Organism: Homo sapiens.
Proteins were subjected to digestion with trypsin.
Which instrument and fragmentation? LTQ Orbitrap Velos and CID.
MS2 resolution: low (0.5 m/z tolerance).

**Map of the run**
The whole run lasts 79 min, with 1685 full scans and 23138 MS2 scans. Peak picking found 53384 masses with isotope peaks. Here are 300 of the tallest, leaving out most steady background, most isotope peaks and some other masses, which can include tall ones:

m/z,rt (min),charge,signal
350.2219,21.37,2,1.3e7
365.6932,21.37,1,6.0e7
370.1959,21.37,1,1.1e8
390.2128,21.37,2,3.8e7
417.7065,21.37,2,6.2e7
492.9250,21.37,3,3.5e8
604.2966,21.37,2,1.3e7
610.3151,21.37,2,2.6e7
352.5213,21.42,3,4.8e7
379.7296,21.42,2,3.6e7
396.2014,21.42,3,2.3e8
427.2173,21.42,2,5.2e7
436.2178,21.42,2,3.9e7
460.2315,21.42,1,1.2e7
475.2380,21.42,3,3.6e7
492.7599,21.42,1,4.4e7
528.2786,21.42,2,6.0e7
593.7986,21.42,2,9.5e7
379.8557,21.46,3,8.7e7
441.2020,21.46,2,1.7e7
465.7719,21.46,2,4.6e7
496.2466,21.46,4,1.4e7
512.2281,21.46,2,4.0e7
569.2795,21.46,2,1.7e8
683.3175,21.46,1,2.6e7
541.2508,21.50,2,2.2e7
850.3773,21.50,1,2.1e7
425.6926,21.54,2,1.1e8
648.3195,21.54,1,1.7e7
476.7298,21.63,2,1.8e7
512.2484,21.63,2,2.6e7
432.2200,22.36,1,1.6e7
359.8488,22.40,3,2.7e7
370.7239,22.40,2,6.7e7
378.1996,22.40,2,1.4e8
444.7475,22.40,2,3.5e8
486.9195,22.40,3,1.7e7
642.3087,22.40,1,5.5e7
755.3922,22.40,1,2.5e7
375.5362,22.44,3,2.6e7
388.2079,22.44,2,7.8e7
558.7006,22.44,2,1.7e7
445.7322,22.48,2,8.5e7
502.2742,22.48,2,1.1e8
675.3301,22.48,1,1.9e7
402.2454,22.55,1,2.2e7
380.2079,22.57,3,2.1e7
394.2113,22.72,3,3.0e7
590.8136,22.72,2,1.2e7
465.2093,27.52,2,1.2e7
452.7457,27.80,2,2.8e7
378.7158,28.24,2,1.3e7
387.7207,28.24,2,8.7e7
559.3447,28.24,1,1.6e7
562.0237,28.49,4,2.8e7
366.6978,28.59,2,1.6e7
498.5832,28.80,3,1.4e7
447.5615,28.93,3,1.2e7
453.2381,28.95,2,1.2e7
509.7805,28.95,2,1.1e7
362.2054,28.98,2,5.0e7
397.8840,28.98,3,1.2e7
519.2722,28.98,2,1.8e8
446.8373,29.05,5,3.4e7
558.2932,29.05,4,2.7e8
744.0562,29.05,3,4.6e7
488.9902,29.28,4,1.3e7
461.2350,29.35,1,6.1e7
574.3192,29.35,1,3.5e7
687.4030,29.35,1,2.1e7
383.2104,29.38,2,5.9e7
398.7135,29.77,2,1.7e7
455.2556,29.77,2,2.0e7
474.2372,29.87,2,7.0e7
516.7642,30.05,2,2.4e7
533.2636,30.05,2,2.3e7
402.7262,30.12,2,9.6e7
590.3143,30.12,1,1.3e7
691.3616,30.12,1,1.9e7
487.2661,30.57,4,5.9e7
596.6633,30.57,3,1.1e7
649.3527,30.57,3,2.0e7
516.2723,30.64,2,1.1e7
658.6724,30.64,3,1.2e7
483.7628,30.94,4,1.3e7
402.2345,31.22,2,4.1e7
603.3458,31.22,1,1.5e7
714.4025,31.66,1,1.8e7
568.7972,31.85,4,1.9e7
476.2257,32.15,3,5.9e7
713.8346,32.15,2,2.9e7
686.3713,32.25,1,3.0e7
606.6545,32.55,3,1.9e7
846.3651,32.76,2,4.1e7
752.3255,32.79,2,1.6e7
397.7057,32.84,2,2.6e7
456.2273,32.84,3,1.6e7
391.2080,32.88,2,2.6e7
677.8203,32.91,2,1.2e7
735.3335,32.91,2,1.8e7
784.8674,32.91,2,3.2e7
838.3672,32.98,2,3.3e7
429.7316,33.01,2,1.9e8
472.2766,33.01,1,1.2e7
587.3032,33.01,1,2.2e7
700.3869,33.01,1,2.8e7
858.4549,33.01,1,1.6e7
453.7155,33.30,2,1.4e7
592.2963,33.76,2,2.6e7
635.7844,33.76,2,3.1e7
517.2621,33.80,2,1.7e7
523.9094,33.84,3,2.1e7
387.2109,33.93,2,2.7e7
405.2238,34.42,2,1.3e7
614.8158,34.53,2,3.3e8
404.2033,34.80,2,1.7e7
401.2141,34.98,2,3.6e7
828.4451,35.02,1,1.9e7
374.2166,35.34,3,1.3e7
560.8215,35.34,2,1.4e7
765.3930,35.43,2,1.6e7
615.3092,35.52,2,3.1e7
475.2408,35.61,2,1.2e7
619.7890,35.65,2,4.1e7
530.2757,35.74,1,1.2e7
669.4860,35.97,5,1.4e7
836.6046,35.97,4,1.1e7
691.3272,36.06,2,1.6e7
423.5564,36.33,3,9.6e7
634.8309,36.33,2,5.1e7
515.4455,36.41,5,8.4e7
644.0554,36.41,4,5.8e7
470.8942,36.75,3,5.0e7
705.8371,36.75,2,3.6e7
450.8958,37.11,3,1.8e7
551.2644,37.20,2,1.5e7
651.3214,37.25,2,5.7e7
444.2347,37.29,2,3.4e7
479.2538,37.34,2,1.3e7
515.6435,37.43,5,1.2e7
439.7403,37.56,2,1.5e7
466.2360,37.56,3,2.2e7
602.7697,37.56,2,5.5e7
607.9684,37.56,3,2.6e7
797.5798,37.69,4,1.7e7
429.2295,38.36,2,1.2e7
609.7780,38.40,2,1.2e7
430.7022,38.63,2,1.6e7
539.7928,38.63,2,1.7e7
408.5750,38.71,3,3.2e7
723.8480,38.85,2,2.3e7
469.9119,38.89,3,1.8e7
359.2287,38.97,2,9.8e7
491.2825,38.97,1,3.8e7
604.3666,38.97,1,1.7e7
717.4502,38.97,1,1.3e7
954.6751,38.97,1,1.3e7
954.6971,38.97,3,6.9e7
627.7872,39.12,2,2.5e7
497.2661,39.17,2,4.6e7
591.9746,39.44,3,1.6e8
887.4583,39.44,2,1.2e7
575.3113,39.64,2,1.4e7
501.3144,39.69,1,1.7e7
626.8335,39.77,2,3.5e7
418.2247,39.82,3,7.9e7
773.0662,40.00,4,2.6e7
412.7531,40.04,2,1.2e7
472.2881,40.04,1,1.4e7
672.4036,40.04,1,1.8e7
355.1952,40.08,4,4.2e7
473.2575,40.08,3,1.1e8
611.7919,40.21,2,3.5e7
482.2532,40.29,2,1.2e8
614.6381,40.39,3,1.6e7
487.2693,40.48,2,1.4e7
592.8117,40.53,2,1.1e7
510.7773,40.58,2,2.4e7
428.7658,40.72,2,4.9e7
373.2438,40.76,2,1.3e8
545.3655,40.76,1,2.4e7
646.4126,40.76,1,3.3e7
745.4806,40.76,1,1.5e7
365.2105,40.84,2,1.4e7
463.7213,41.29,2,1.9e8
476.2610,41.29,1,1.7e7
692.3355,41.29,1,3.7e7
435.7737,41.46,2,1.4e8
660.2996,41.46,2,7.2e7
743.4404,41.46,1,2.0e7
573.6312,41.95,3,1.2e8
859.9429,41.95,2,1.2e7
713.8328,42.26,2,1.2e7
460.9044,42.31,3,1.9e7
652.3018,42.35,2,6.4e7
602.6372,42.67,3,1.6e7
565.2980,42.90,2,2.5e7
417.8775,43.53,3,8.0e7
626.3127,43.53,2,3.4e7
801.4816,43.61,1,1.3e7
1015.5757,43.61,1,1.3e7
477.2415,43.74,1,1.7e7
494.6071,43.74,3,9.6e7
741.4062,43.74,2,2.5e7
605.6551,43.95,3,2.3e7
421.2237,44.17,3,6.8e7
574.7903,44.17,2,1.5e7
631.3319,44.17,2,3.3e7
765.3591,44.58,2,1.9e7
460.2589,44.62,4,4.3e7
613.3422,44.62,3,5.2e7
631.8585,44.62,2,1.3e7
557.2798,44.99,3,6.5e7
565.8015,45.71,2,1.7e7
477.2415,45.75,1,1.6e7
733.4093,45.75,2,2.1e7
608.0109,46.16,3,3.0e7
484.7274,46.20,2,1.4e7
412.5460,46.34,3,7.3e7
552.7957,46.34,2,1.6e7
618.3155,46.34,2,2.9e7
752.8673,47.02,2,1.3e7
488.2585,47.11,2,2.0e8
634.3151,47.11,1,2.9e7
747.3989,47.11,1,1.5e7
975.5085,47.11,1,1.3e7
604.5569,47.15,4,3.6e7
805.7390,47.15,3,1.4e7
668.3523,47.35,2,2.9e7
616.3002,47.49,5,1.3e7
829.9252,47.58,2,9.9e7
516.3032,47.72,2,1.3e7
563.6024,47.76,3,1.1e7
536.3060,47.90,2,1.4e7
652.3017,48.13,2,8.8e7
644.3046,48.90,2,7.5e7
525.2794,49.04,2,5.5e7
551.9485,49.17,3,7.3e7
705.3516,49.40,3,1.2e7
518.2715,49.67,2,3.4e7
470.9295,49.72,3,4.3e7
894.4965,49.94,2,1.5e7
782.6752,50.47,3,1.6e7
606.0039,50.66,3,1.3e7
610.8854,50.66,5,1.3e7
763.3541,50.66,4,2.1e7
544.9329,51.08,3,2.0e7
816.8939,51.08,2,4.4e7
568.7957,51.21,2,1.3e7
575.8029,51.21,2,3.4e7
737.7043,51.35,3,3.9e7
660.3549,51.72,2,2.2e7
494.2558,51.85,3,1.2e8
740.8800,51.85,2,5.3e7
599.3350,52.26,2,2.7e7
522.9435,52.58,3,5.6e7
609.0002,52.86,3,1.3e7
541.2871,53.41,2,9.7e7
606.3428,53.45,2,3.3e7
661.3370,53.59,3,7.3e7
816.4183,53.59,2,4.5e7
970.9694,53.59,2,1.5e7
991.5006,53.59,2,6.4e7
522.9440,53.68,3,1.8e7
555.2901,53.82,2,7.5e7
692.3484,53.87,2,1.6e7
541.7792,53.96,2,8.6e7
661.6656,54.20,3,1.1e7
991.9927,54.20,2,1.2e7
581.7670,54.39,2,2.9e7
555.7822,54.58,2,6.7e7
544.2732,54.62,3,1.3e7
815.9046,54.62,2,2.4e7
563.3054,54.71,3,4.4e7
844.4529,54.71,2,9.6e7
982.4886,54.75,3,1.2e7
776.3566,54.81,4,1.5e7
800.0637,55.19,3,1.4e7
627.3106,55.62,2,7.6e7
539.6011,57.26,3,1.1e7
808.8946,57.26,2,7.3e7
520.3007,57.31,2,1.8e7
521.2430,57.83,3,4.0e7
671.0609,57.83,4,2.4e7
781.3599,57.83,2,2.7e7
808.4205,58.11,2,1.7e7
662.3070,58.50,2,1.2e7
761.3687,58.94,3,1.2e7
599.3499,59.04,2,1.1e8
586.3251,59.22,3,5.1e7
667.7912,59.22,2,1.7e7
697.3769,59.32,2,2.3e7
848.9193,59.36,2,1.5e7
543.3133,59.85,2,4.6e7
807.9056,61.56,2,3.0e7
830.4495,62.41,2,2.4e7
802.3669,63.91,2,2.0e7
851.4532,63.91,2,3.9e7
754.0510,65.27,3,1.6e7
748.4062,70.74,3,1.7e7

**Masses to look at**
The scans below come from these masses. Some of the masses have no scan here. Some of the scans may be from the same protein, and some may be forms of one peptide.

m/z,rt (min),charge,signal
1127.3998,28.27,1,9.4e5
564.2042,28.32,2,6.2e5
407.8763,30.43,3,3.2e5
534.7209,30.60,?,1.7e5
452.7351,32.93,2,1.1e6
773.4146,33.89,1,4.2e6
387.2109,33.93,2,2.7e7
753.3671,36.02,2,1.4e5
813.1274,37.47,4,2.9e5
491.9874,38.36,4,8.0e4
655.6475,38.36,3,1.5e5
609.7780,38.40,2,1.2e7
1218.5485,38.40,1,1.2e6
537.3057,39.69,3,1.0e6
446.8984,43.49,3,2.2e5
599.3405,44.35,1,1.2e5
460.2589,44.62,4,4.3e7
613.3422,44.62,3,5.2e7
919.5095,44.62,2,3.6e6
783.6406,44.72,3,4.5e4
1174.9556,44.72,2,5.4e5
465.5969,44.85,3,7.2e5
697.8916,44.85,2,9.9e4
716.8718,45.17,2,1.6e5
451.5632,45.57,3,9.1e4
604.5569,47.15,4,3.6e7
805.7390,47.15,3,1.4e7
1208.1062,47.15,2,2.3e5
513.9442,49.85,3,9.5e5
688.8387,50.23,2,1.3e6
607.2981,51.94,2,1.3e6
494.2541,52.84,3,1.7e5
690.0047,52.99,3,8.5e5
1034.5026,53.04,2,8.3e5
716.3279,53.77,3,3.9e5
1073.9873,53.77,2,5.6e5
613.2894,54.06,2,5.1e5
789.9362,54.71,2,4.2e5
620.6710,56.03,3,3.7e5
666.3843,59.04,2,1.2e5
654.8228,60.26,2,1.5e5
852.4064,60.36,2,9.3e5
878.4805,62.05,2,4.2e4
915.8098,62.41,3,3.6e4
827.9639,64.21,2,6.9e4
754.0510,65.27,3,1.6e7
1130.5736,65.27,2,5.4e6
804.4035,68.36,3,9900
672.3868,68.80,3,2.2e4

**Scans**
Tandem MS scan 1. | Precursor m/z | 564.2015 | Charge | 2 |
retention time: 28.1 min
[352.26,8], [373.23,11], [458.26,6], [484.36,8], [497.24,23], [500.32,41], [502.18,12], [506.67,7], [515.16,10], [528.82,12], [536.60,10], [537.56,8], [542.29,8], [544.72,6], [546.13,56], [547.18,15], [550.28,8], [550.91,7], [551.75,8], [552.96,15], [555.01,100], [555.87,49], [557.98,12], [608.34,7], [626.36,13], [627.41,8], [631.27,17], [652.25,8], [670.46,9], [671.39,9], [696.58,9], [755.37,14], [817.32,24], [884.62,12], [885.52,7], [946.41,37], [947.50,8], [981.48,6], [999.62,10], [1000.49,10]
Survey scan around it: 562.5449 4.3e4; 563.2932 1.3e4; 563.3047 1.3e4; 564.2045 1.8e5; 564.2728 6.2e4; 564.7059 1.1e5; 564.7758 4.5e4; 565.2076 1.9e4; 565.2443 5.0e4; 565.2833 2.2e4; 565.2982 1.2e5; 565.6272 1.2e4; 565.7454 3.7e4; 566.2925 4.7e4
Possible sequences:
#1 GEGEEEGEEY - 0.99
Assignments:
  373.23 b4
  497.24 y4
  502.18 b5
  555.01 p-18^2
  608.34 y5-18
  626.36 y5
  631.27 b6
  755.37 y6
  817.32 b8
  946.41 b9
  947.50 b9 isotope

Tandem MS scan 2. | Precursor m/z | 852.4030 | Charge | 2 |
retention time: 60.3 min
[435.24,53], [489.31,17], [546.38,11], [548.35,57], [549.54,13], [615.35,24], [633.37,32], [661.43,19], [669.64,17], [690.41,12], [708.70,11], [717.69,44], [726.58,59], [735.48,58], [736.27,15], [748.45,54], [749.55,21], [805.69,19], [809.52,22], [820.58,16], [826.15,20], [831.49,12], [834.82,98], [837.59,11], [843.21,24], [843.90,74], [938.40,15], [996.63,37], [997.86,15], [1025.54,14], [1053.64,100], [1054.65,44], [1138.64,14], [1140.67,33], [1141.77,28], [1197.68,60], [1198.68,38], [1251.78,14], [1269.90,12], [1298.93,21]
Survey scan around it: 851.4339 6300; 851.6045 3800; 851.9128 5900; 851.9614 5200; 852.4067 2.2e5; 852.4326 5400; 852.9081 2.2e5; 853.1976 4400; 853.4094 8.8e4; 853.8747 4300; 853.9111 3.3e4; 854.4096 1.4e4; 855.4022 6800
Possible sequences:
#1 SFGGGTGSGFTSLLMER - 0.99
Assignments:
  435.24 y3
  489.31 b6-18
  546.38 b7-18
  548.35 y4
  549.54 y4 isotope
  633.37 b8-18
  661.43 y5
  669.64 y13-18^2
  690.41 b9-18
  735.48 y15^2
  748.45 y6
  749.55 y6 isotope
  831.49 y7-18
  843.90 p-18^2
  938.40 b11-18
  996.63 y8
  1025.54 b12-18
  1053.64 y9
  1054.65 y9 isotope
  1138.64 b13-18
  1140.67 y10
  1141.77 y10 isotope
  1197.68 y11
  1198.68 y11 isotope

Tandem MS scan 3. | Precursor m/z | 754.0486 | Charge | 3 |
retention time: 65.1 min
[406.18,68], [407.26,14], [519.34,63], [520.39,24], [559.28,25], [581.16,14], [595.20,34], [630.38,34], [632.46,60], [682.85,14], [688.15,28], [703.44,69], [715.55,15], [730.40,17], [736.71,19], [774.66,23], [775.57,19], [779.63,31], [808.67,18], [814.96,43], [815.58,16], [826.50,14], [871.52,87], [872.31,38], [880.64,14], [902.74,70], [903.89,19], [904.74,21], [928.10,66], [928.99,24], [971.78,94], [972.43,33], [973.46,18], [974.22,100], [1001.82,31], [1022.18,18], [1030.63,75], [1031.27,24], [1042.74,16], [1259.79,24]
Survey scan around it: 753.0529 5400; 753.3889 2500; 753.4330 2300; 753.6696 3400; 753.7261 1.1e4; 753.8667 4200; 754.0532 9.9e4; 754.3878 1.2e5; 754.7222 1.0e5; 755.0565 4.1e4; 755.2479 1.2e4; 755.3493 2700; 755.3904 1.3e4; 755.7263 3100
Possible sequences:
#1 SINPDEAVAYGAAVQAAILSGDK - 0.99
Assignments:
  406.18 y4
  407.26 y4 isotope
  519.34 y5
  520.39 y5 isotope
  559.28 b11^2
  595.20 b12^2
  630.38 b13^2
  632.46 y6
  682.85 y14^2
  703.44 y7
  774.66 y8
  779.63 b16^2
  814.96 b17^2
  826.50 b8
  871.52 b18^2
  880.64 b9-17
  902.74 y9
  903.89 y9 isotope
  928.10 b19^2
  971.78 b20^2
  1001.82 y10
  1030.63 y21^2
  1042.74 b10-18
  1259.79 b13

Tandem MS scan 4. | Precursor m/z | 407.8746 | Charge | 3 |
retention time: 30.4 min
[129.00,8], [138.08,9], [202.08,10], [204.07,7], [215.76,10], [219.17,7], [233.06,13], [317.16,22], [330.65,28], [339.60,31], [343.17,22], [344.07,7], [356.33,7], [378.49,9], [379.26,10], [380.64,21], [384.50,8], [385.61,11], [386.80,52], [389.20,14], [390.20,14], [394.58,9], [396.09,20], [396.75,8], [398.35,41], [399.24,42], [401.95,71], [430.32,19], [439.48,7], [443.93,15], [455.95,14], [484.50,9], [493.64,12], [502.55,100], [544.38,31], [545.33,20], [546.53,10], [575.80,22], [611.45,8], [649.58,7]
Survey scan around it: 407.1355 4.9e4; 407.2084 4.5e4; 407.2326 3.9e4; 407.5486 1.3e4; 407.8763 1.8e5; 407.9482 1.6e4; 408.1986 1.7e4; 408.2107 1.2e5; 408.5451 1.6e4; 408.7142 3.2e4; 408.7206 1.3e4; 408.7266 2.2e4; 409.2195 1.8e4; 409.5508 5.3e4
Possible sequences:
#1 AM[Oxidation]TKDN[Deamidated]NLLGK - 0.65
#2 AM[Oxidation]TKDNN[Deamidated]LLGK - 0.30
Assignments under the best match:
  129.00 y1-18
  204.07 y2
  215.76 y4^2 or b4-18^2
  219.17 b2
  317.16 y3
  330.65 y6^2 or b6-18^2
  339.60 b6^2
  384.50 y10^3
  396.75 b7^2
  401.95 p-18^3
  430.32 y4
  502.55 y9^2
  544.38 y5
  575.80 y10^2

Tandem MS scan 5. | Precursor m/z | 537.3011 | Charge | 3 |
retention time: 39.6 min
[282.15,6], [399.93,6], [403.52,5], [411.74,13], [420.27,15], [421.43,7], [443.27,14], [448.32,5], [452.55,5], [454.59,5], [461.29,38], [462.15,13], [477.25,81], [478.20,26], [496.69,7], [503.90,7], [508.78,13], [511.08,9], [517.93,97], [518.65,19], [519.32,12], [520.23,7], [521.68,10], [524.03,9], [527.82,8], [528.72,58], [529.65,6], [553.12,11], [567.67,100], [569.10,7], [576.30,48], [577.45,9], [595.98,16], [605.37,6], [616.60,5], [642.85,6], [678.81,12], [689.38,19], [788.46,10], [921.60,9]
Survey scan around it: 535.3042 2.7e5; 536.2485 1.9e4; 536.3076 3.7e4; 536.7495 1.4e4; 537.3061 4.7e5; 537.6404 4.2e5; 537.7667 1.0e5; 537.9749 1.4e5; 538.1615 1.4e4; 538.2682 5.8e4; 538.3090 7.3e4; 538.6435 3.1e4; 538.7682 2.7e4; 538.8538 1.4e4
Possible sequences:
#1 KSQIHDIVLVGGSTR - 0.99
Assignments:
  411.74 b7^2
  420.27 y4
  461.29 b8^2
  477.25 y5
  478.20 y5 isotope
  508.78 y10^2 or b9-18^2
  517.93 b9^2
  567.67 b10^2
  576.30 y6
  595.98 b11^2
  689.38 y7
  788.46 y8
  921.60 b8

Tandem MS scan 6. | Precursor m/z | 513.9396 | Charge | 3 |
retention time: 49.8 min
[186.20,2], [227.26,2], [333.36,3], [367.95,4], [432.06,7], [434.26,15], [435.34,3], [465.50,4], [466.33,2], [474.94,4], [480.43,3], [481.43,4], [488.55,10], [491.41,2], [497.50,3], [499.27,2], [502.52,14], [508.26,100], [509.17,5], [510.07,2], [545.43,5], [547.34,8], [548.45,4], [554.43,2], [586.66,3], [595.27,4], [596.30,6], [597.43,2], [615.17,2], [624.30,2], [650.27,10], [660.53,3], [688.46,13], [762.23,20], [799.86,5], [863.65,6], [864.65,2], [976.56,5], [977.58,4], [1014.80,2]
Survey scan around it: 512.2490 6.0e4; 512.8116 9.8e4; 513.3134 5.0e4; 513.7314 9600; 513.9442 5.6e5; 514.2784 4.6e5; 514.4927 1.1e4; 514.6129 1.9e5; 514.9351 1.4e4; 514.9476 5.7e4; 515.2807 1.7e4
Possible sequences:
#1 QLFHPEQLITGKE - 0.50
#2 QIFHPEQLITGKE - 0.50
Assignments under the best match:
  333.36 y3
  434.26 y4
  435.34 y4 isotope
  488.55 b8-18^2
  497.50 b8^2
  547.34 y5
  650.27 y11^2
  660.53 y6

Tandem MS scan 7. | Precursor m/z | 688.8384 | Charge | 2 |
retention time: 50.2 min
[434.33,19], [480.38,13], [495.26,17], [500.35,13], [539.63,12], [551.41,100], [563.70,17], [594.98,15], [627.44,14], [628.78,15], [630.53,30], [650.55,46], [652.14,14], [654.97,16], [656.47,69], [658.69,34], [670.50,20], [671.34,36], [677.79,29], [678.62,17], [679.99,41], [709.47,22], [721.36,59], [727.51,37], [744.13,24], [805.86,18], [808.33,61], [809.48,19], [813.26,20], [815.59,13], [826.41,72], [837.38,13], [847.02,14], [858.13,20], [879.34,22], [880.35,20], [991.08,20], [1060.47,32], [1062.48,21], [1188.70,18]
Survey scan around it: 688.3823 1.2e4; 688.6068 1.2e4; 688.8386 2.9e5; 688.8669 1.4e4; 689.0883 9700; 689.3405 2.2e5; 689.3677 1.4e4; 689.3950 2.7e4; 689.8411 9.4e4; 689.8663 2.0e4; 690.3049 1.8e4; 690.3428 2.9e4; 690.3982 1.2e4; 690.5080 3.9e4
Possible sequences:
#1 SINPDEAVAYGAAV - 0.99
Assignments:
  480.38 y5
  551.41 y6
  650.55 y7
  656.47 b6
  679.99 p-18^2
  709.47 b7-18
  721.36 y8
  727.51 b7
  826.41 b8
  1060.47 b10
  1062.48 y11
  1188.70 b12

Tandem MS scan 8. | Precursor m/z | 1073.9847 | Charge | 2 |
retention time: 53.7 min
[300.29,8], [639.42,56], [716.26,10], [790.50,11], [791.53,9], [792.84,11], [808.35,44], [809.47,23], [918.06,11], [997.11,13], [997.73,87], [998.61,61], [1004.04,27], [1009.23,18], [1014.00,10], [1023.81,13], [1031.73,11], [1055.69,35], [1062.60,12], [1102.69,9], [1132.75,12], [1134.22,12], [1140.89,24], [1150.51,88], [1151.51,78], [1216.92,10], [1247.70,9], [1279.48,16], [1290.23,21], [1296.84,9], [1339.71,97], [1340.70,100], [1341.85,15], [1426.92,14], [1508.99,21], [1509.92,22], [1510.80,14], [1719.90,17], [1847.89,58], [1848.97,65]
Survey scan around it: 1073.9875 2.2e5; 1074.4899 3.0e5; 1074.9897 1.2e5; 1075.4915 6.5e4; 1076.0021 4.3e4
Possible sequences:
#1 LYQSAGGMPGGMPGGFPGGGAPPS - 0.90
Assignments:
  300.29 y3
  639.42 y8
  790.50 b8-18
  808.35 b8
  809.47 b8 isotope
  997.73 y12
  998.61 y12 isotope
  1132.75 b12-18
  1150.51 b12
  1151.51 b12 isotope
  1247.70 b13
  1339.71 y16
  1340.70 y16 isotope
  1508.99 b16
  1719.90 b19
  1847.89 b21
  1848.97 b21 isotope

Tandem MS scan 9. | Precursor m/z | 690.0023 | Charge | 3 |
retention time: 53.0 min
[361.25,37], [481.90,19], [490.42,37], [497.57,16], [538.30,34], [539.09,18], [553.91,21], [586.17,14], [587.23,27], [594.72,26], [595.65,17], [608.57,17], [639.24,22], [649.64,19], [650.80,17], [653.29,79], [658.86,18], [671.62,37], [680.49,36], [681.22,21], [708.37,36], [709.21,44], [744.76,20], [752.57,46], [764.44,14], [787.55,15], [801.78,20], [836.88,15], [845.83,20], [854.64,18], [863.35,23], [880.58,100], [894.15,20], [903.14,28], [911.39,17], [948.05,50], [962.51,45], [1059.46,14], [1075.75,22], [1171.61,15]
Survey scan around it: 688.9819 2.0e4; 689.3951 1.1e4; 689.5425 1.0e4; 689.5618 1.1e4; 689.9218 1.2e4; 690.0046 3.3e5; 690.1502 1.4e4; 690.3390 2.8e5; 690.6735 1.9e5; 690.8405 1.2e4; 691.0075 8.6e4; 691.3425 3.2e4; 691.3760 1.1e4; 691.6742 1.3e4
Possible sequences:
#1 TYSDNQPGVLIQVYEGER - 0.99
Assignments:
  361.25 y3
  481.90 b9^2
  490.42 y4
  497.57 y8^2
  538.30 b10^2
  553.91 y9^2
  586.17 b11-18^2
  653.29 y5
  658.86 b12^2
  680.49 y12^2
  708.37 b13^2
  709.21 b6
  744.76 y13^2
  752.57 y6
  801.78 y14^2
  854.64 b15^2
  863.35 b8
  880.58 y7
  962.51 b9
  1075.75 b10

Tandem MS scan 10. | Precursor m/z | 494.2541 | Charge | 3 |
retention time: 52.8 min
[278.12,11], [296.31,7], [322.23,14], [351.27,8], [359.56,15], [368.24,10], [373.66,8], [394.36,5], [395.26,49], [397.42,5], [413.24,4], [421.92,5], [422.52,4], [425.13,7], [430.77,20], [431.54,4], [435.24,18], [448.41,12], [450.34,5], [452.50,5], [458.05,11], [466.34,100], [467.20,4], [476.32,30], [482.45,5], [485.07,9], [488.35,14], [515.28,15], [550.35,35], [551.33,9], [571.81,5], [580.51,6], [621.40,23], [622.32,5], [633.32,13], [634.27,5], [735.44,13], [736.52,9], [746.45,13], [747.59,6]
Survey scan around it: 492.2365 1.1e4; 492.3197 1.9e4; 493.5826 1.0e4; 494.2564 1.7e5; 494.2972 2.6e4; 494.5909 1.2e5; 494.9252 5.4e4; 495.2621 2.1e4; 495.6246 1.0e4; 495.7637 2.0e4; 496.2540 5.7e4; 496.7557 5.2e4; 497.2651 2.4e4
Possible sequences:
#1 ARFEELNADLFR - 0.99
Assignments:
  322.23 y2
  368.24 y6^2
  373.66 b6^2
  430.77 b7^2
  435.24 y3
  466.34 b8^2
  476.32 a4
  488.35 p-18^3
  550.35 y4
  551.33 y4 isotope
  580.51 b10^2
  621.40 y5
  622.32 y5 isotope
  633.32 b5
  634.27 b5 isotope
  735.44 y6
  746.45 b6
  747.59 b6 isotope

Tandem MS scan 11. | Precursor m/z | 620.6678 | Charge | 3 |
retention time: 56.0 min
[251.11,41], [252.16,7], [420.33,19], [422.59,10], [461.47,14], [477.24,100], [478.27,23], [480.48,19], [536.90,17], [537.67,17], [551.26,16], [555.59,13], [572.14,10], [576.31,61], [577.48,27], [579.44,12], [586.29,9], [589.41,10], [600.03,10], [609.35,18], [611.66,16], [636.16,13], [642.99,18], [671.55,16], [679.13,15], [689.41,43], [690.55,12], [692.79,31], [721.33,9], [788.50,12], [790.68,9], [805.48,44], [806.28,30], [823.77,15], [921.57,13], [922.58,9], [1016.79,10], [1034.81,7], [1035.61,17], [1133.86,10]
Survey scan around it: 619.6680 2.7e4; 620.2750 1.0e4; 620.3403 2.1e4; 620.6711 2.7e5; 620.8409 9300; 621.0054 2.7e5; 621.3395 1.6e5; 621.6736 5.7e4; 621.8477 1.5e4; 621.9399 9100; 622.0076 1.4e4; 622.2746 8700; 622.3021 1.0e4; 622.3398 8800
Relative to scan 5, the neutral mass is about 250.10 Da heavier. The peaks in common include that scan's y4, y5, y6, y7 and y8. Shifted by that mass, divided by the ion's charge: scan 5's b7^2 to 536.90 (b9^2 here), b8^2 to 586.29 (b10^2 here), b9^2 to 642.99 (b11^2 here), b10^2 to 692.79 (b12^2 here), b11^2 to 721.33 (b13^2 here).
Possible sequences:
#1 LDKSQIHDIVLVGGSTR with a sodium ion in place of a proton (+21.982 Da) (unlocalised) - 0.90
Assignments:
  251.11 b2
  420.33 y4
  477.24 y5
  478.27 y5 isotope
  480.48 b8^2
  536.90 b9^2
  576.31 y6
  586.29 b10^2
  642.99 b11^2
  689.41 y7
  690.55 y7 isotope
  692.79 b12^2
  721.33 b13^2
  788.50 y8
  805.48 y15^2

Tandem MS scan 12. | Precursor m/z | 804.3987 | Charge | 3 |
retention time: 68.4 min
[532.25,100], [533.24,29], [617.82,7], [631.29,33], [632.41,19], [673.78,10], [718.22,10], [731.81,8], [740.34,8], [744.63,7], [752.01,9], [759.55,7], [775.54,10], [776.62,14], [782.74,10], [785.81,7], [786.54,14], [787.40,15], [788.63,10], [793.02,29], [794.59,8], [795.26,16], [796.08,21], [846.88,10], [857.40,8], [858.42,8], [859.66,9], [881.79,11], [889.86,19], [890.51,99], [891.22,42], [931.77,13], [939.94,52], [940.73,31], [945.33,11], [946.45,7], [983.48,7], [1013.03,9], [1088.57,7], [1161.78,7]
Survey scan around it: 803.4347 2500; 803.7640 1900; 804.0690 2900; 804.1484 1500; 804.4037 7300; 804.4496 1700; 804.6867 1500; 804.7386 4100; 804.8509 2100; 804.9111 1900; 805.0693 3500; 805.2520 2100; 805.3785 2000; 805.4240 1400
Possible sequences:
#1 FDGALN[Deamidated]VDLTEFQTNLVPYPR selected as M+1 - 0.85
#2 FDGALNVDLTEFQTN[Deamidated]LVPYPR selected as M+1 - 0.05
Assignments under the best match:
  532.25 y4
  533.24 y4 isotope
  617.82 y10^2
  631.29 y5
  718.22 b7
  744.63 y6
  776.62 b14^2
  846.88 y14^2
  890.51 b16^2
  939.94 b17^2

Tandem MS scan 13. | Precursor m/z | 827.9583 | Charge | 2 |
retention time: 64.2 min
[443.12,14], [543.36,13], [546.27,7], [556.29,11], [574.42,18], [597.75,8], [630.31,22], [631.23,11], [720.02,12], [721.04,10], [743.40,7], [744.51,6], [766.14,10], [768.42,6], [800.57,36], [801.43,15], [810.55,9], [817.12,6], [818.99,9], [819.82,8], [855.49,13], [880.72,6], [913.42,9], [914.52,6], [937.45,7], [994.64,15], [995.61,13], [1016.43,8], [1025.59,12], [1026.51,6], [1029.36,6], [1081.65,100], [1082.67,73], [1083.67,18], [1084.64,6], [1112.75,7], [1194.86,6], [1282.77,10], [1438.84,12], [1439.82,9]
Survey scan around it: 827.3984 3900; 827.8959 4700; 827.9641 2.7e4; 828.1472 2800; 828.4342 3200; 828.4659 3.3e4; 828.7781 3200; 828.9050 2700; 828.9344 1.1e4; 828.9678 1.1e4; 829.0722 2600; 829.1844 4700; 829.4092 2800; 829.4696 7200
Possible sequences:
#1 MIASQVAVINLAAEPK - 0.35
Assignments:
  630.31 b6
  631.23 b6 isotope
  800.57 b8
  801.43 b8 isotope
  818.99 p-18^2
  855.49 y8
  913.42 b9
  914.52 b9 isotope
  937.45 y9-17
  1025.59 y10
  1026.51 y10 isotope
  1112.75 a11
  1282.77 b13

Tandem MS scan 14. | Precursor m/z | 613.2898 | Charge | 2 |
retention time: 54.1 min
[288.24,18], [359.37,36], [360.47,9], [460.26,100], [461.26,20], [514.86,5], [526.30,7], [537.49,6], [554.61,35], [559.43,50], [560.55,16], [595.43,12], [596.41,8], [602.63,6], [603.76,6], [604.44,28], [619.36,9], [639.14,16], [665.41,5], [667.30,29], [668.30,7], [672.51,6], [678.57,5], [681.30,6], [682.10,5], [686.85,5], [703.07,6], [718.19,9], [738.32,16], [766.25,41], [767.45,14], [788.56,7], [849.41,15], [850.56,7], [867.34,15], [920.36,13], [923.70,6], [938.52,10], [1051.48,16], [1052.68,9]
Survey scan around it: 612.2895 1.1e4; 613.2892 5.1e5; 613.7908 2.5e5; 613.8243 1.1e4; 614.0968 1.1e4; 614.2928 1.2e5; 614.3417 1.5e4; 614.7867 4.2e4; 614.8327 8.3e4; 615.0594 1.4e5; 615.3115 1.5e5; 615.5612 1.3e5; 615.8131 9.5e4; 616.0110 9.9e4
Possible sequences:
#1 SSLGDM[Oxidation]FSPIR - 0.70
Assignments:
  288.24 y2 or b3
  460.26 b5
  461.26 b5 isotope
  526.30 y9^2
  604.44 p-18^2
  619.36 y5
  766.25 y6
  920.36 b9-18
  938.52 y8
  1051.48 b10 or y9

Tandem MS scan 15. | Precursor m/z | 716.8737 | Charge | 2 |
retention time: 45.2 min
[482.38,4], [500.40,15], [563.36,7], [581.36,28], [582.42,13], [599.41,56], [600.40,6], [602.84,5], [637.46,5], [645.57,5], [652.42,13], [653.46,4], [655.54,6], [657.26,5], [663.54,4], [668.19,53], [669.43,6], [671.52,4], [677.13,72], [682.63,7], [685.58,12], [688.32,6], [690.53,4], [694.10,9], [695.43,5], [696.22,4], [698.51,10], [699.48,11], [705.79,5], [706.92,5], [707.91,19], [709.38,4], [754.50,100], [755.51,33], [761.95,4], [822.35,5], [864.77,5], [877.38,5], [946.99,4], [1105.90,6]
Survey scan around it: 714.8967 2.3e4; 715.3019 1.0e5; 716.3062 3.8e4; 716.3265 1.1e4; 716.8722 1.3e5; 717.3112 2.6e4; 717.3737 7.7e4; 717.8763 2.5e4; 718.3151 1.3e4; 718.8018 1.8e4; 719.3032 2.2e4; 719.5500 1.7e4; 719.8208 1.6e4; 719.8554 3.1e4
Possible sequences:
#1 ELEKVC[+45.9877]NPIITK - 0.90
Assignments:
  482.38 b4-18
  500.40 b4
  581.36 b5-18
  599.41 b5
  600.40 b5 isotope
  652.42 y11^2
  685.58 y6
  707.91 p-18^2

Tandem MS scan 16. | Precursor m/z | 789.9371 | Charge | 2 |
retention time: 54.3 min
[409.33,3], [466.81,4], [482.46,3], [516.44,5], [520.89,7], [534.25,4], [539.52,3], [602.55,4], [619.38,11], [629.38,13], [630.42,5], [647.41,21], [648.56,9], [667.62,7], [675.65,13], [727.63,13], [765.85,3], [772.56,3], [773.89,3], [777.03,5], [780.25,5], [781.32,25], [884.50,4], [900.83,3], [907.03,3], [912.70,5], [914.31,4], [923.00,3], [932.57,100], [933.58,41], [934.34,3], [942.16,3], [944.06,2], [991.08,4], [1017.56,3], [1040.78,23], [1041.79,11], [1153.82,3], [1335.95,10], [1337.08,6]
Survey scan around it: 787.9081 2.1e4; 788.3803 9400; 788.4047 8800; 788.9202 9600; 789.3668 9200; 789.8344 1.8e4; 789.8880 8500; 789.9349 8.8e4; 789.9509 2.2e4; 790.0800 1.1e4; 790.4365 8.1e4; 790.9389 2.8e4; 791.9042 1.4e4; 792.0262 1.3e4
Possible sequences: no reliable match

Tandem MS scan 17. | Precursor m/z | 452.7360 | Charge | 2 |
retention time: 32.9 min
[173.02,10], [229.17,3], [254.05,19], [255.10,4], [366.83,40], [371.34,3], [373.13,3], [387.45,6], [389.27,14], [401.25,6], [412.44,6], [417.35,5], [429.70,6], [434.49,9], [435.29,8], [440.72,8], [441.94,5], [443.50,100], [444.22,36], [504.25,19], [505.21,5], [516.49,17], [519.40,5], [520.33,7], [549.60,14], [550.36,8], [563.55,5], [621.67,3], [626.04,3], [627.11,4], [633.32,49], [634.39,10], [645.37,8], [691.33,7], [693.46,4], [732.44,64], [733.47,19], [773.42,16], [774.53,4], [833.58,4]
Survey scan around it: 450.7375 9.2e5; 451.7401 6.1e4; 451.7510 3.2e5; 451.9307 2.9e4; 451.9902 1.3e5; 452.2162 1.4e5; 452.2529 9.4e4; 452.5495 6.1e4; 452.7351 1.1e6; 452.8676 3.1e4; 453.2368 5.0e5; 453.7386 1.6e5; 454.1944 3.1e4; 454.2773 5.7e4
Possible sequences:
#1 ATVEDEKL - 0.99
Assignments:
  173.02 b2
  254.05 b3-18
  366.83 y6^2
  371.34 y3-18
  389.27 y3
  401.25 b4
  417.35 y7^2
  443.50 p-18^2
  504.25 y4
  505.21 y4 isotope
  633.32 y5
  634.39 y5 isotope
  645.37 b6
  732.44 y6
  733.47 y6 isotope
  773.42 b7
  774.53 b7 isotope
  833.58 y7

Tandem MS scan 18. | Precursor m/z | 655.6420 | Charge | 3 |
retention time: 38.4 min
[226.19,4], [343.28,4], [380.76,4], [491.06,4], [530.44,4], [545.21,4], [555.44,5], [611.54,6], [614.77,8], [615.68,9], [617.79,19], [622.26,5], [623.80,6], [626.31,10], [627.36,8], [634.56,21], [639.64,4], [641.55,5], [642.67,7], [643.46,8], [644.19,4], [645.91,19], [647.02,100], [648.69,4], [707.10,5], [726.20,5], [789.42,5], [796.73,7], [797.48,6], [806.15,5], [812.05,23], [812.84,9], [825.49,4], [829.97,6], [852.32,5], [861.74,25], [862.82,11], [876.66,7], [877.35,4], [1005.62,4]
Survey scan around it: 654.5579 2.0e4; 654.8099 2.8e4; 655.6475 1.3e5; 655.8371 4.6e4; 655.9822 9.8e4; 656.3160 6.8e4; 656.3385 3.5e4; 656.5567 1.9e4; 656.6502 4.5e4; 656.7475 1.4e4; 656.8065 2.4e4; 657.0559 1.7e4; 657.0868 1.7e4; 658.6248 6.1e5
Possible sequences:
#1 DKVSSKN[Deamidated]SLESYAFNM[Oxidation]K - 0.95
Assignments:
  226.19 b2-18
  343.28 b3
  380.76 b7^2
  555.44 y4
  617.79 y16^3
  626.31 y5
  789.42 y6
  812.05 y14^2
  861.74 y15^2
  1005.62 y8

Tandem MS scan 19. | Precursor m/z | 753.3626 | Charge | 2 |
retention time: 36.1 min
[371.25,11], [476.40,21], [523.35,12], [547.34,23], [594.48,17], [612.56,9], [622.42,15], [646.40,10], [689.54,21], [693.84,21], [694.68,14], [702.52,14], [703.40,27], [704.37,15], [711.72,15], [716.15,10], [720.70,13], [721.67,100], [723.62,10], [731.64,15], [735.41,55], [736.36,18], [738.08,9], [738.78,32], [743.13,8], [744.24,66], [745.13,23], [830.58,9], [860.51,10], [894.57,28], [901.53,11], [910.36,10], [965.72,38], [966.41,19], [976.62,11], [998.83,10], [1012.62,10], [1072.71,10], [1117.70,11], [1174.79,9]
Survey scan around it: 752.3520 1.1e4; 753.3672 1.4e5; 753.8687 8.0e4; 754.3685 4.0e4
Possible sequences:
#1 TPGDGLATM[Oxidation]VAGSQGK - 0.99
Assignments:
  371.25 b4
  476.40 y5
  523.35 b6-18
  547.34 y6
  594.48 b7-18
  612.56 b7
  646.40 y7
  744.24 p-18^2
  860.51 b9
  894.57 y9
  965.72 y10
  1012.62 b11-18
  1117.70 y12-18
  1174.79 b13

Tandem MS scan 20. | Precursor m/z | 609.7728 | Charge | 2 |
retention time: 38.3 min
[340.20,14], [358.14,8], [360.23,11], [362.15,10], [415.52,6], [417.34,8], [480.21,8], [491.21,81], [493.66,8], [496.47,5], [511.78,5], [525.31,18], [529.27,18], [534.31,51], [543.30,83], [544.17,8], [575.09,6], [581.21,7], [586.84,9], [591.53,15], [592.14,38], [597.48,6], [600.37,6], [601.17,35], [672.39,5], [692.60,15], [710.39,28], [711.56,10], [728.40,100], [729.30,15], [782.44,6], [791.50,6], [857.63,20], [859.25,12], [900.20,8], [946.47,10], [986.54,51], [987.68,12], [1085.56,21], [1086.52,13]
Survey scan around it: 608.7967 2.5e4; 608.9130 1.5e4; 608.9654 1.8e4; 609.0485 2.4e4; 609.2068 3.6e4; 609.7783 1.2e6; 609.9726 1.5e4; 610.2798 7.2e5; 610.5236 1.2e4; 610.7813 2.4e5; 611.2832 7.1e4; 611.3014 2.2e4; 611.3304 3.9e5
Possible sequences:
#1 GGASSGPTIEEVD - 0.99
Assignments:
  360.23 b5
  362.15 y3
  417.34 b6
  491.21 y4
  601.17 p-18^2
  710.39 b9-18
  711.56 b9-18 isotope
  728.40 b9
  729.30 b9 isotope
  946.47 y9
  986.54 b11
  987.68 b11 isotope
  1085.56 b12

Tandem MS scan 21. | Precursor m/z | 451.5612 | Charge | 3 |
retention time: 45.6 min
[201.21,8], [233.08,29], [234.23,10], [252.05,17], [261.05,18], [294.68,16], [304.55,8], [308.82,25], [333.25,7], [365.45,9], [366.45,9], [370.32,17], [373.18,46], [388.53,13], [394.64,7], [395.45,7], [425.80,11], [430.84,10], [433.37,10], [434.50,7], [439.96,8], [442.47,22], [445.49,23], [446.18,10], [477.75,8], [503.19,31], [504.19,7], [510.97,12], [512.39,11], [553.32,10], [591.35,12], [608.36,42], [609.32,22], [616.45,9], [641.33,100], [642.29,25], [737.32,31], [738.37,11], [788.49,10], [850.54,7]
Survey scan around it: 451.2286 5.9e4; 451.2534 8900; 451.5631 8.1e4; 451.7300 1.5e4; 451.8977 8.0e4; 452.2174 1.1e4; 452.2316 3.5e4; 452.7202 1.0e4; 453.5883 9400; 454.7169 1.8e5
Possible sequences:
#1 HLHDLEFQWK - 0.99
Assignments:
  233.08 b2-18
  252.05 b4^2
  308.82 b5^2
  333.25 y2
  373.18 b6^2
  425.80 y6^2
  503.19 b4
  504.19 b4 isotope
  510.97 b8^2
  591.35 y4-17
  608.36 y4
  609.32 y4 isotope
  616.45 b5
  737.32 y5
  738.37 y5 isotope
  850.54 y6

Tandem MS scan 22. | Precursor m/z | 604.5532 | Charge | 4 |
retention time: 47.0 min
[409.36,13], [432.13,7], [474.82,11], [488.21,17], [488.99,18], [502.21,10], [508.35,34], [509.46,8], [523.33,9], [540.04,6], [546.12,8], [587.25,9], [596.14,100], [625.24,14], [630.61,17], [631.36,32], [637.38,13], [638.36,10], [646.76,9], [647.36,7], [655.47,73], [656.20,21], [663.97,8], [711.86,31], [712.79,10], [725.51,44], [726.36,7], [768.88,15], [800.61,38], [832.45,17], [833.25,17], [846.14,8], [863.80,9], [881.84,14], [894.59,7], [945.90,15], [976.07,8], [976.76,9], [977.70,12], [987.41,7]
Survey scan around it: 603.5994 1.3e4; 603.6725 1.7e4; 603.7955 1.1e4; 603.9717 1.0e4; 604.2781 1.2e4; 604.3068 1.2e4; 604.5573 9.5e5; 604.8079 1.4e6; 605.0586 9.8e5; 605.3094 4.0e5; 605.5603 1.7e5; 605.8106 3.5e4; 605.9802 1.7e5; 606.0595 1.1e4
Possible sequences:
#1 QLFHPEQLITGKEDAANNYAR - 0.99
Assignments:
  409.36 y3
  508.35 b4-18 or b13^3
  523.33 y4
  637.38 y5
  655.47 y12^2
  711.86 y13^2
  725.51 y19^3
  768.88 y14^2
  832.45 y15^2
  894.59 y8
  945.90 y17^2

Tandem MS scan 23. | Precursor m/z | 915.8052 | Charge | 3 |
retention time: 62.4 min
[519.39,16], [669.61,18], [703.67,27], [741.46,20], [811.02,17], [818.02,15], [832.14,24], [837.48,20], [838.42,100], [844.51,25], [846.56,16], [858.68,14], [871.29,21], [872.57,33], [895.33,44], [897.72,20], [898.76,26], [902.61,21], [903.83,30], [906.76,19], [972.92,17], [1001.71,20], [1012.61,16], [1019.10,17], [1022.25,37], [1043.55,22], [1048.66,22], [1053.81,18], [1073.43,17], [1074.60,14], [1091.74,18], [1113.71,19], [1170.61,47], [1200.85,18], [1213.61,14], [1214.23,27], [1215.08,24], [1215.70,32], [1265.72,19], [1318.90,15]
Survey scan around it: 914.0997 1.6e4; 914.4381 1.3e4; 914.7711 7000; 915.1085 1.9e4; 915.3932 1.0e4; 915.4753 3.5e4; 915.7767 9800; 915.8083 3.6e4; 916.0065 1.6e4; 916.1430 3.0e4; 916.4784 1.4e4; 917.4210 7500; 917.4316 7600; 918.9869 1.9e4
Possible sequences:
#1 ELN[Deamidated]KSINPDEAVAYGAAVQAAILSGDK - 0.40
#2 ELNKSIN[Deamidated]PDEAVAYGAAVQAAILSGDK - 0.30
#3 ELNKSINPDEAVAYGAAVQAAILSGDK selected as M+1 - 0.10
Assignments under the best match:
  519.39 y5
  703.67 y7
  837.48 b16^2
  897.72 b8
  902.61 y9
  1001.71 y10
  1012.61 b9
  1022.25 b20^2
  1048.66 b21-18^2
  1170.61 b23^2
  1200.85 y13
  1214.23 b24^2

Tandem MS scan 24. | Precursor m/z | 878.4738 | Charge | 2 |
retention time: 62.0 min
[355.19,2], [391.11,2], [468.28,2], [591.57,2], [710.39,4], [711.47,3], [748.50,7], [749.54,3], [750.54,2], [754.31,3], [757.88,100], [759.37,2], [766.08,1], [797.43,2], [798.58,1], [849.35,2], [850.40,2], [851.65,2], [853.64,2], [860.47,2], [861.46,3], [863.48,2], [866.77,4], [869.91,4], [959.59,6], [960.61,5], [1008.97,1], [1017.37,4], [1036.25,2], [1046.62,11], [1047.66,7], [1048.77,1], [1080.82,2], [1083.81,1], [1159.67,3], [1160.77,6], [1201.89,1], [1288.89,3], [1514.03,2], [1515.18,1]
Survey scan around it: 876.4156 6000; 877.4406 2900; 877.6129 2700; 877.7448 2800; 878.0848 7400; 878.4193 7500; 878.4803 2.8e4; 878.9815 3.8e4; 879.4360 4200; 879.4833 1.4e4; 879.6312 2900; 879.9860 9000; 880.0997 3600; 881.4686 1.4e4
Possible sequences:
#1 LEPQELSPLSATVFPK - 0.99
Assignments:
  468.28 b4
  710.39 b6
  748.50 y14-18^2
  757.88 y14^2
  797.43 b7
  798.58 b7 isotope
  959.59 y9
  1046.62 y10
  1047.66 y10 isotope
  1159.67 y11
  1288.89 y12

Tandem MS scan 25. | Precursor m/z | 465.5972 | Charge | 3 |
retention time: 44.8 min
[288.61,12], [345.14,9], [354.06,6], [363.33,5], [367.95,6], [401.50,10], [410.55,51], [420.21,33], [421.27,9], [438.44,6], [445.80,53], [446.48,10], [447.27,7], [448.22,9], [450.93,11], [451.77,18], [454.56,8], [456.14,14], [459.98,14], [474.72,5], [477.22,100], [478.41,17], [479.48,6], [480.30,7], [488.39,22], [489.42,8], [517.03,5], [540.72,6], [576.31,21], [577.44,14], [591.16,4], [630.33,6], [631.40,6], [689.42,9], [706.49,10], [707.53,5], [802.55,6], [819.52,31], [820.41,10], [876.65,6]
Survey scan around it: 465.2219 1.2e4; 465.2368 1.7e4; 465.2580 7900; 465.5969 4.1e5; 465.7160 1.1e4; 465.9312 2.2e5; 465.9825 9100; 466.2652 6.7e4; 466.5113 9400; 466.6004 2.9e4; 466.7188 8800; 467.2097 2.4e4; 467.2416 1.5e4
Possible sequences:
#1 [Gln->pyro-Glu]-QELPVRLANIMK - 0.95
Assignments:
  288.61 y5^2
  401.50 b7-18^2
  410.55 b7^2
  445.80 b8^2
  459.98 p-18^3
  576.31 y5
  689.42 y6
  706.49 b6
  707.53 b6 isotope
  819.52 b7
  820.41 b7 isotope

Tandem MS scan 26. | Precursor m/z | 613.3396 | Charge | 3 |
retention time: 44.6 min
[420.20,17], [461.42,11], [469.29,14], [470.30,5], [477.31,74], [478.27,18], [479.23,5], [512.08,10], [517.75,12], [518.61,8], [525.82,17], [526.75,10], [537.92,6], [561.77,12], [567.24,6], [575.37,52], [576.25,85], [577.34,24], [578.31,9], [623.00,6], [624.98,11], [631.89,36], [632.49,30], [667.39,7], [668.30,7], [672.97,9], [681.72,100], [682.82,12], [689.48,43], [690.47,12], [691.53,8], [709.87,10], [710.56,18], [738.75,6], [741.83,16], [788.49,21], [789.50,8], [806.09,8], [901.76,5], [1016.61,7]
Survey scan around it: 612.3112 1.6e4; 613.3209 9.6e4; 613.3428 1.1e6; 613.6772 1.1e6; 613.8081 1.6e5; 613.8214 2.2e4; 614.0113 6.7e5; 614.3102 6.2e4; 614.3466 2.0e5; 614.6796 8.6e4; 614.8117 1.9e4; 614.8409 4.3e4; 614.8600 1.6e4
Compared with scan 11, the neutral mass is about 21.98 Da lighter. Recurring here: that scan's y4, y5, y6, y7 and y8. Moved by the same mass, divided by the ion's charge: scan 11's b8^2 to 469.29, b9^2 to 525.82, b10^2 to 575.37, b11^2 to 631.89, b12^2 to 681.72.
Possible sequences:
#1 LDKSQIHDIVLVGGSTR - 0.99
Assignments:
  420.20 y4
  469.29 b8^2
  477.31 y5
  478.27 y5 isotope
  525.82 b9^2
  575.37 b10^2
  576.25 y6
  623.00 b11-18^2
  624.98 y12-18^2
  631.89 b11^2
  667.39 b6-18
  668.30 b6-17
  681.72 b12^2
  689.48 y7
  690.47 y7 isotope
  709.87 b13^2
  738.75 b14^2
  741.83 y14^2
  788.49 y8
  789.50 y8 isotope
  901.76 y9
  1016.61 y10

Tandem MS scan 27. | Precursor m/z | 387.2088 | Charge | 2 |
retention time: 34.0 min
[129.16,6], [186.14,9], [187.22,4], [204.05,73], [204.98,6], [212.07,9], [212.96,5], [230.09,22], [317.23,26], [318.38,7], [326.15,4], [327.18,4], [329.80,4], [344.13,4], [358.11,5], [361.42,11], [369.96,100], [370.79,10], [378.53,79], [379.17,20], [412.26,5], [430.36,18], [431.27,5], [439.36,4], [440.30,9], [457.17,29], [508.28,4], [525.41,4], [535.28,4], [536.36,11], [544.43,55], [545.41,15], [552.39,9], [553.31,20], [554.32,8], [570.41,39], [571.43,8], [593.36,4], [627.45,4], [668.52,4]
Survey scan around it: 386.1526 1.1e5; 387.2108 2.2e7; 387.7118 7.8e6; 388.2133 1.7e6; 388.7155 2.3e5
Possible sequences:
#1 DNNLLGK - 0.99
Assignments:
  129.16 y1-18
  186.14 y2-18
  204.05 y2
  212.07 b2-18
  230.09 b2
  317.23 y3
  326.15 b3-18
  327.18 b3-17
  329.80 y6^2
  344.13 b3
  378.53 p-18^2
  379.17 p-17^2
  412.26 y4-18
  430.36 y4
  431.27 y4 isotope
  457.17 b4
  544.43 y5
  545.41 y5 isotope
  552.39 b5-18
  553.31 b5-17
  554.32 b5-17 isotope
  570.41 b5
  571.43 b5 isotope
  627.45 b6

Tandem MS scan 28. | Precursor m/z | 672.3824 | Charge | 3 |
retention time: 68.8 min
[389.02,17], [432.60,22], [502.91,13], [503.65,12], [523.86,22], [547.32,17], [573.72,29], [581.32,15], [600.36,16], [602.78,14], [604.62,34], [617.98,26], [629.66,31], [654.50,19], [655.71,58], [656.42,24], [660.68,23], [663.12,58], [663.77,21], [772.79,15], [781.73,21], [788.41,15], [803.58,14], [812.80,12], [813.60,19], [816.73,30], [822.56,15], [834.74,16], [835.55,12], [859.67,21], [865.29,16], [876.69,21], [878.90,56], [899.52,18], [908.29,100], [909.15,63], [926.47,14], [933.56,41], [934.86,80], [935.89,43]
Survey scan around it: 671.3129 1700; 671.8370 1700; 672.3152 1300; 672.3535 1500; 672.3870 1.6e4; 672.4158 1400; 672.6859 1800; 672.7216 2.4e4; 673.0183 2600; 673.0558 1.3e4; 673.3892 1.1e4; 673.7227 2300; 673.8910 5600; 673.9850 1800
Possible sequences:
#1 VTPLSLGIETAGGVM[Oxidation]TVLIK - 0.80
Assignments:
  502.91 y10^2
  573.72 y5
  617.98 y12^2
  772.79 b16^2
  781.73 b8
  859.67 y17^2 or y8-17
  876.69 y8
  878.90 b18^2
  908.29 y18^2
  933.56 y9

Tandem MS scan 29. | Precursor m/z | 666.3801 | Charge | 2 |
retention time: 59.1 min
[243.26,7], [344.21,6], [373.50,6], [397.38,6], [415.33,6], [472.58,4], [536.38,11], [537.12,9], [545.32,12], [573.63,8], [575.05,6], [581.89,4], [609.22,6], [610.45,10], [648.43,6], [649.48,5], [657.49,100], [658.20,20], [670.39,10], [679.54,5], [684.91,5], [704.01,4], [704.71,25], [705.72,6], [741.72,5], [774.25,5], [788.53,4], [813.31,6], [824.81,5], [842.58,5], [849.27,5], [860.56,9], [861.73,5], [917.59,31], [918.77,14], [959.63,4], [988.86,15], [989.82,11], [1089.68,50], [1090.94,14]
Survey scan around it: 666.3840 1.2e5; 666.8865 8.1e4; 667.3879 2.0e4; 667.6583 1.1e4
Possible sequences:
#1 IETAGGVMTVLIK - 0.99
Assignments:
  344.21 b3
  373.50 y3
  397.38 b4-18
  415.33 b4
  536.38 y11-18^2
  545.32 y11^2
  573.63 y5
  610.45 b7-18
  657.49 p-18^2
  704.71 y6
  705.72 y6 isotope
  860.56 b9 or y8
  917.59 y9
  918.77 y9 isotope
  959.63 b10
  988.86 y10
  989.82 y10 isotope
  1089.68 y11

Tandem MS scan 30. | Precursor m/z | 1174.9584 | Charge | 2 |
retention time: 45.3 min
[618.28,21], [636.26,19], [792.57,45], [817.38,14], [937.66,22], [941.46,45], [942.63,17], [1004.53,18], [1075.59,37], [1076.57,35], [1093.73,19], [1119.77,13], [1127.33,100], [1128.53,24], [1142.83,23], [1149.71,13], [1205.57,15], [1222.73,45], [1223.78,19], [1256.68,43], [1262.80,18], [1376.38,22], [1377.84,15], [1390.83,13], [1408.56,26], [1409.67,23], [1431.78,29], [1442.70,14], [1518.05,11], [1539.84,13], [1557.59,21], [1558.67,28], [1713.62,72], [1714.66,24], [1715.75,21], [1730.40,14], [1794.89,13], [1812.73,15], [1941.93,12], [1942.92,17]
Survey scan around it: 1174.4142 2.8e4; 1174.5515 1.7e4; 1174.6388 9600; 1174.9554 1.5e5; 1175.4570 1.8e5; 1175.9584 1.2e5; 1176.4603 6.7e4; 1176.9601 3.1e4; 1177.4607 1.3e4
Possible sequences:
#1 DYEEVGVDSVEGEGEEEGEEY - 0.90
Assignments:
  618.28 b5-18
  636.26 b5
  792.57 b7
  941.46 y8
  942.63 y8 isotope
  1075.59 b10-18
  1093.73 b10
  1127.33 y10
  1222.73 b11
  1223.78 b11 isotope
  1256.68 y11
  1408.56 b13
  1409.67 b13 isotope
  1442.70 y13
  1557.59 y14
  1713.62 y16
  1714.66 y16 isotope
  1794.89 y17-18
  1812.73 y17
  1941.93 y18
  1942.92 y18 isotope

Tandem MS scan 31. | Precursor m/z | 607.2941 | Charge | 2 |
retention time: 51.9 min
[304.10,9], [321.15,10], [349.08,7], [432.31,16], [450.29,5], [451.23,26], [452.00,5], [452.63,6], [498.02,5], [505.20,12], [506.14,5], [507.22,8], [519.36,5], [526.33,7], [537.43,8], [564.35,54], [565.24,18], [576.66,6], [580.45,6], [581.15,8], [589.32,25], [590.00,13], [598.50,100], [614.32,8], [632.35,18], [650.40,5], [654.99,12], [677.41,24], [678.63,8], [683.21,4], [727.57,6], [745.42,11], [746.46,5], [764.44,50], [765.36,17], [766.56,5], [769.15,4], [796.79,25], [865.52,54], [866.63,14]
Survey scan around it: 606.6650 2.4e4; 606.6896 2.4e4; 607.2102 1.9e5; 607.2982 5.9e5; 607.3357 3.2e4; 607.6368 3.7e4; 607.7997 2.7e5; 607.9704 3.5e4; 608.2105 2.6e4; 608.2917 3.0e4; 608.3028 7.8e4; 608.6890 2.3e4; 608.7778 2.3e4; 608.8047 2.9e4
Possible sequences:
#1 GSGFTSLLM[Oxidation]ER - 0.99
Assignments:
  304.10 y2
  321.15 a4
  349.08 b4
  432.31 b5-18
  450.29 b5
  451.23 y3
  519.36 b6-18
  564.35 y4
  565.24 y4 isotope
  598.50 p-18^2
  632.35 b7-18
  650.40 b7
  677.41 y5
  745.42 b8-18
  764.44 y6
  765.36 y6 isotope
  865.52 y7
  866.63 y7 isotope

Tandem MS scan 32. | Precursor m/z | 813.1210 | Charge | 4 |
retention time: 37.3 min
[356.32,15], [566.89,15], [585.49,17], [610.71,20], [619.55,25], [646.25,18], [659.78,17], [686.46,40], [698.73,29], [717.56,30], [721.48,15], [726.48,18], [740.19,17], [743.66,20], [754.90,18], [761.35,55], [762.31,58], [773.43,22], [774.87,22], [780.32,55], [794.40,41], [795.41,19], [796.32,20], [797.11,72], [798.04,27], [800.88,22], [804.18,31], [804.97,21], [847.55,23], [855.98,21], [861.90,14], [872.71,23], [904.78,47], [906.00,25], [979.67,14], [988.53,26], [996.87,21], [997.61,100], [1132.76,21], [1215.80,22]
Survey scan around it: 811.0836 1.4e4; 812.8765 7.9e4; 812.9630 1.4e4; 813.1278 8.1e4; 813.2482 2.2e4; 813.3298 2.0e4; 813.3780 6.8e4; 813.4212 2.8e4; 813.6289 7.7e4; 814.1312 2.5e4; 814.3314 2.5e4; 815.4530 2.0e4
Possible sequences:
#1 GSGFGHNGVDGN[Deamidated]GVGQSQAGSGSTPSEPHPVLEK selected as M+1 - 0.25
#2 GSGFGHN[Deamidated]GVDGN[Deamidated]GVGQSQAGSGSTPSEPHPVLEK - 0.20
#3 GSGFGHNGVDGN[Deamidated]GVGQSQ[Deamidated]AGSGSTPSEPHPVLEK - 0.15
#4 GSGFGHN[Deamidated]GVDGNGVGQSQ[Deamidated]AGSGSTPSEPHPVLEK - 0.10
Assignments under the best match:
  566.89 y10^2
  585.49 y5
  646.25 y19^3
  721.48 b16^2
  761.35 y15^2
  796.32 b9-17
  797.11 y16^2
  904.78 y18^2
  996.87 y20^2
  1132.76 y23^2 or y10
  1215.80 b27^2

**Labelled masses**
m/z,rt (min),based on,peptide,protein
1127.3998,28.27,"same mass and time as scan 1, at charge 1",GEGEEEGEEY,TUBA1B (or a close relative)
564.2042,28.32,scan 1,GEGEEEGEEY,TUBA1B (or a close relative)
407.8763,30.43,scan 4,AM[Oxidation]TKDN[Deamidated]NLLGK (site uncertain),HSPA8 (or a close relative)
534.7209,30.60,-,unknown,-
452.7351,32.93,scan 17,ATVEDEKL,HSPA8
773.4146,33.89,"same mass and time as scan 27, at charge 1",DNNLLGK,HSPA8 (or a close relative)
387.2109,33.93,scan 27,DNNLLGK,HSPA8 (or a close relative)
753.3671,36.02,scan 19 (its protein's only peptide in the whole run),TPGDGLATM[Oxidation]VAGSQGK,THAP4 (rests on one peptide)
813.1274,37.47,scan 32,GSGFGHNGVDGN[Deamidated]GVGQSQAGSGSTPSEPHPVLEK selected as M+1 (only a guess),"YTHDF2, if the peptide is right"
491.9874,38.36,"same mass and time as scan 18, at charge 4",DKVSSKN[Deamidated]SLESYAFNM[Oxidation]K,HSPA8
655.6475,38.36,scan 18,DKVSSKN[Deamidated]SLESYAFNM[Oxidation]K,HSPA8
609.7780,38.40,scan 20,GGASSGPTIEEVD,HSPA8
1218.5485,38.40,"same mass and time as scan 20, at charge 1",GGASSGPTIEEVD,HSPA8
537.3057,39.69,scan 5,KSQIHDIVLVGGSTR,HSPA8
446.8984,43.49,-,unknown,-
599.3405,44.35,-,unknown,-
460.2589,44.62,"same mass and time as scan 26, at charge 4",LDKSQIHDIVLVGGSTR,HSPA8
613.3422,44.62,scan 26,LDKSQIHDIVLVGGSTR,HSPA8
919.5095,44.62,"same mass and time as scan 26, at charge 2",LDKSQIHDIVLVGGSTR,HSPA8
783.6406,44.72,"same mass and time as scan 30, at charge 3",DYEEVGVDSVEGEGEEEGEEY,TUBA1B (or a close relative)
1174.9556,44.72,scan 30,DYEEVGVDSVEGEGEEEGEEY,TUBA1B (or a close relative)
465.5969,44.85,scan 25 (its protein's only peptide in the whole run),[Gln->pyro-Glu]-QELPVRLANIMK,PDK1 (or a close relative) (rests on one peptide)
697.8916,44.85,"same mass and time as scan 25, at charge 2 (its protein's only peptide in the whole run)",[Gln->pyro-Glu]-QELPVRLANIMK,PDK1 (or a close relative) (rests on one peptide)
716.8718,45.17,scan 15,ELEKVC[+45.9877]NPIITK,HSPA8
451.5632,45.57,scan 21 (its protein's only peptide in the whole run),HLHDLEFQWK,ZNF616 (rests on one peptide)
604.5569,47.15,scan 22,QLFHPEQLITGKEDAANNYAR,TUBA1B (or a close relative)
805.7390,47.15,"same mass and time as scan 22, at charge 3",QLFHPEQLITGKEDAANNYAR,TUBA1B (or a close relative)
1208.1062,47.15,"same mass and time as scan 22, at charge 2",QLFHPEQLITGKEDAANNYAR,TUBA1B (or a close relative)
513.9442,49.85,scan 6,QLFHPEQLITGKE (I or L uncertain),TUBA1B (or a close relative)
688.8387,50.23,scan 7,SINPDEAVAYGAAV,HSPA8 (or a close relative)
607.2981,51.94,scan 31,GSGFTSLLM[Oxidation]ER,TUBA1B (or a close relative)
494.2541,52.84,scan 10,ARFEELNADLFR,HSPA8 (or a close relative)
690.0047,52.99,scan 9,TYSDNQPGVLIQVYEGER,HSPA8 (or a close relative)
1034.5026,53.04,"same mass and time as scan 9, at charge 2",TYSDNQPGVLIQVYEGER,HSPA8 (or a close relative)
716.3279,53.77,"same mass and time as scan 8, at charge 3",LYQSAGGMPGGMPGGFPGGGAPPS,HSPA8
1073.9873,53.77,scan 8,LYQSAGGMPGGMPGGFPGGGAPPS,HSPA8
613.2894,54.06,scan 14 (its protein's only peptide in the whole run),SSLGDM[Oxidation]FSPIR (uncertain),"NEDD1, if the peptide is right (rests on one peptide)"
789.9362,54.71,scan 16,unknown,-
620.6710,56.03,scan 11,"LDKSQIHDIVLVGGSTR and a sodium ion in place of a proton (+21.982 Da), position not fixed by the fragments",HSPA8
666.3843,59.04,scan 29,IETAGGVMTVLIK,HSPA8
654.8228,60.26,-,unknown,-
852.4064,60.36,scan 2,SFGGGTGSGFTSLLMER,TUBA1B (or a close relative)
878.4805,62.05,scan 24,LEPQELSPLSATVFPK,GON4L (or a close relative)
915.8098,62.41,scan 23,ELN[Deamidated]KSINPDEAVAYGAAVQAAILSGDK (only a guess),"HSPA8, if the peptide is right"
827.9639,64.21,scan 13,MIASQVAVINLAAEPK (only a guess),"HNRNPCL2, if the peptide is right"
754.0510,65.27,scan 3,SINPDEAVAYGAAVQAAILSGDK,HSPA8
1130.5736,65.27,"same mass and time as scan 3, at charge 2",SINPDEAVAYGAAVQAAILSGDK,HSPA8
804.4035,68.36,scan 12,FDGALN[Deamidated]VDLTEFQTNLVPYPR selected as M+1,TUBA1B (or a close relative)
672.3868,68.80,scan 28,VTPLSLGIETAGGVM[Oxidation]TVLIK (uncertain),"HSPA8, if the peptide is right"

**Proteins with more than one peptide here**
- Scans 1, 2, 6, 12, 22, 30 and 31: 7 peptides of Tubulin alpha-1B chain (TUBA1B, P68363). These scans cover residues 85-105, 140-156, 244-264 and 431-451 of its 451 residues. Each could also come from a close relative.
- Scans 3, 4, 5, 7, 8, 9, 10, 11, 15, 17, 18, 20, 26, 27 and 29: 14 peptides of Heat shock cognate 71 kDa protein (HSPA8, P11142). These scans cover residues 300-311, 326-342, 362-384, 403-415, 430-458, 534-558 and 598-646 of its 646 residues. 5 of the peptides could also come from a close relative. Scans 23 and 28 may belong here too.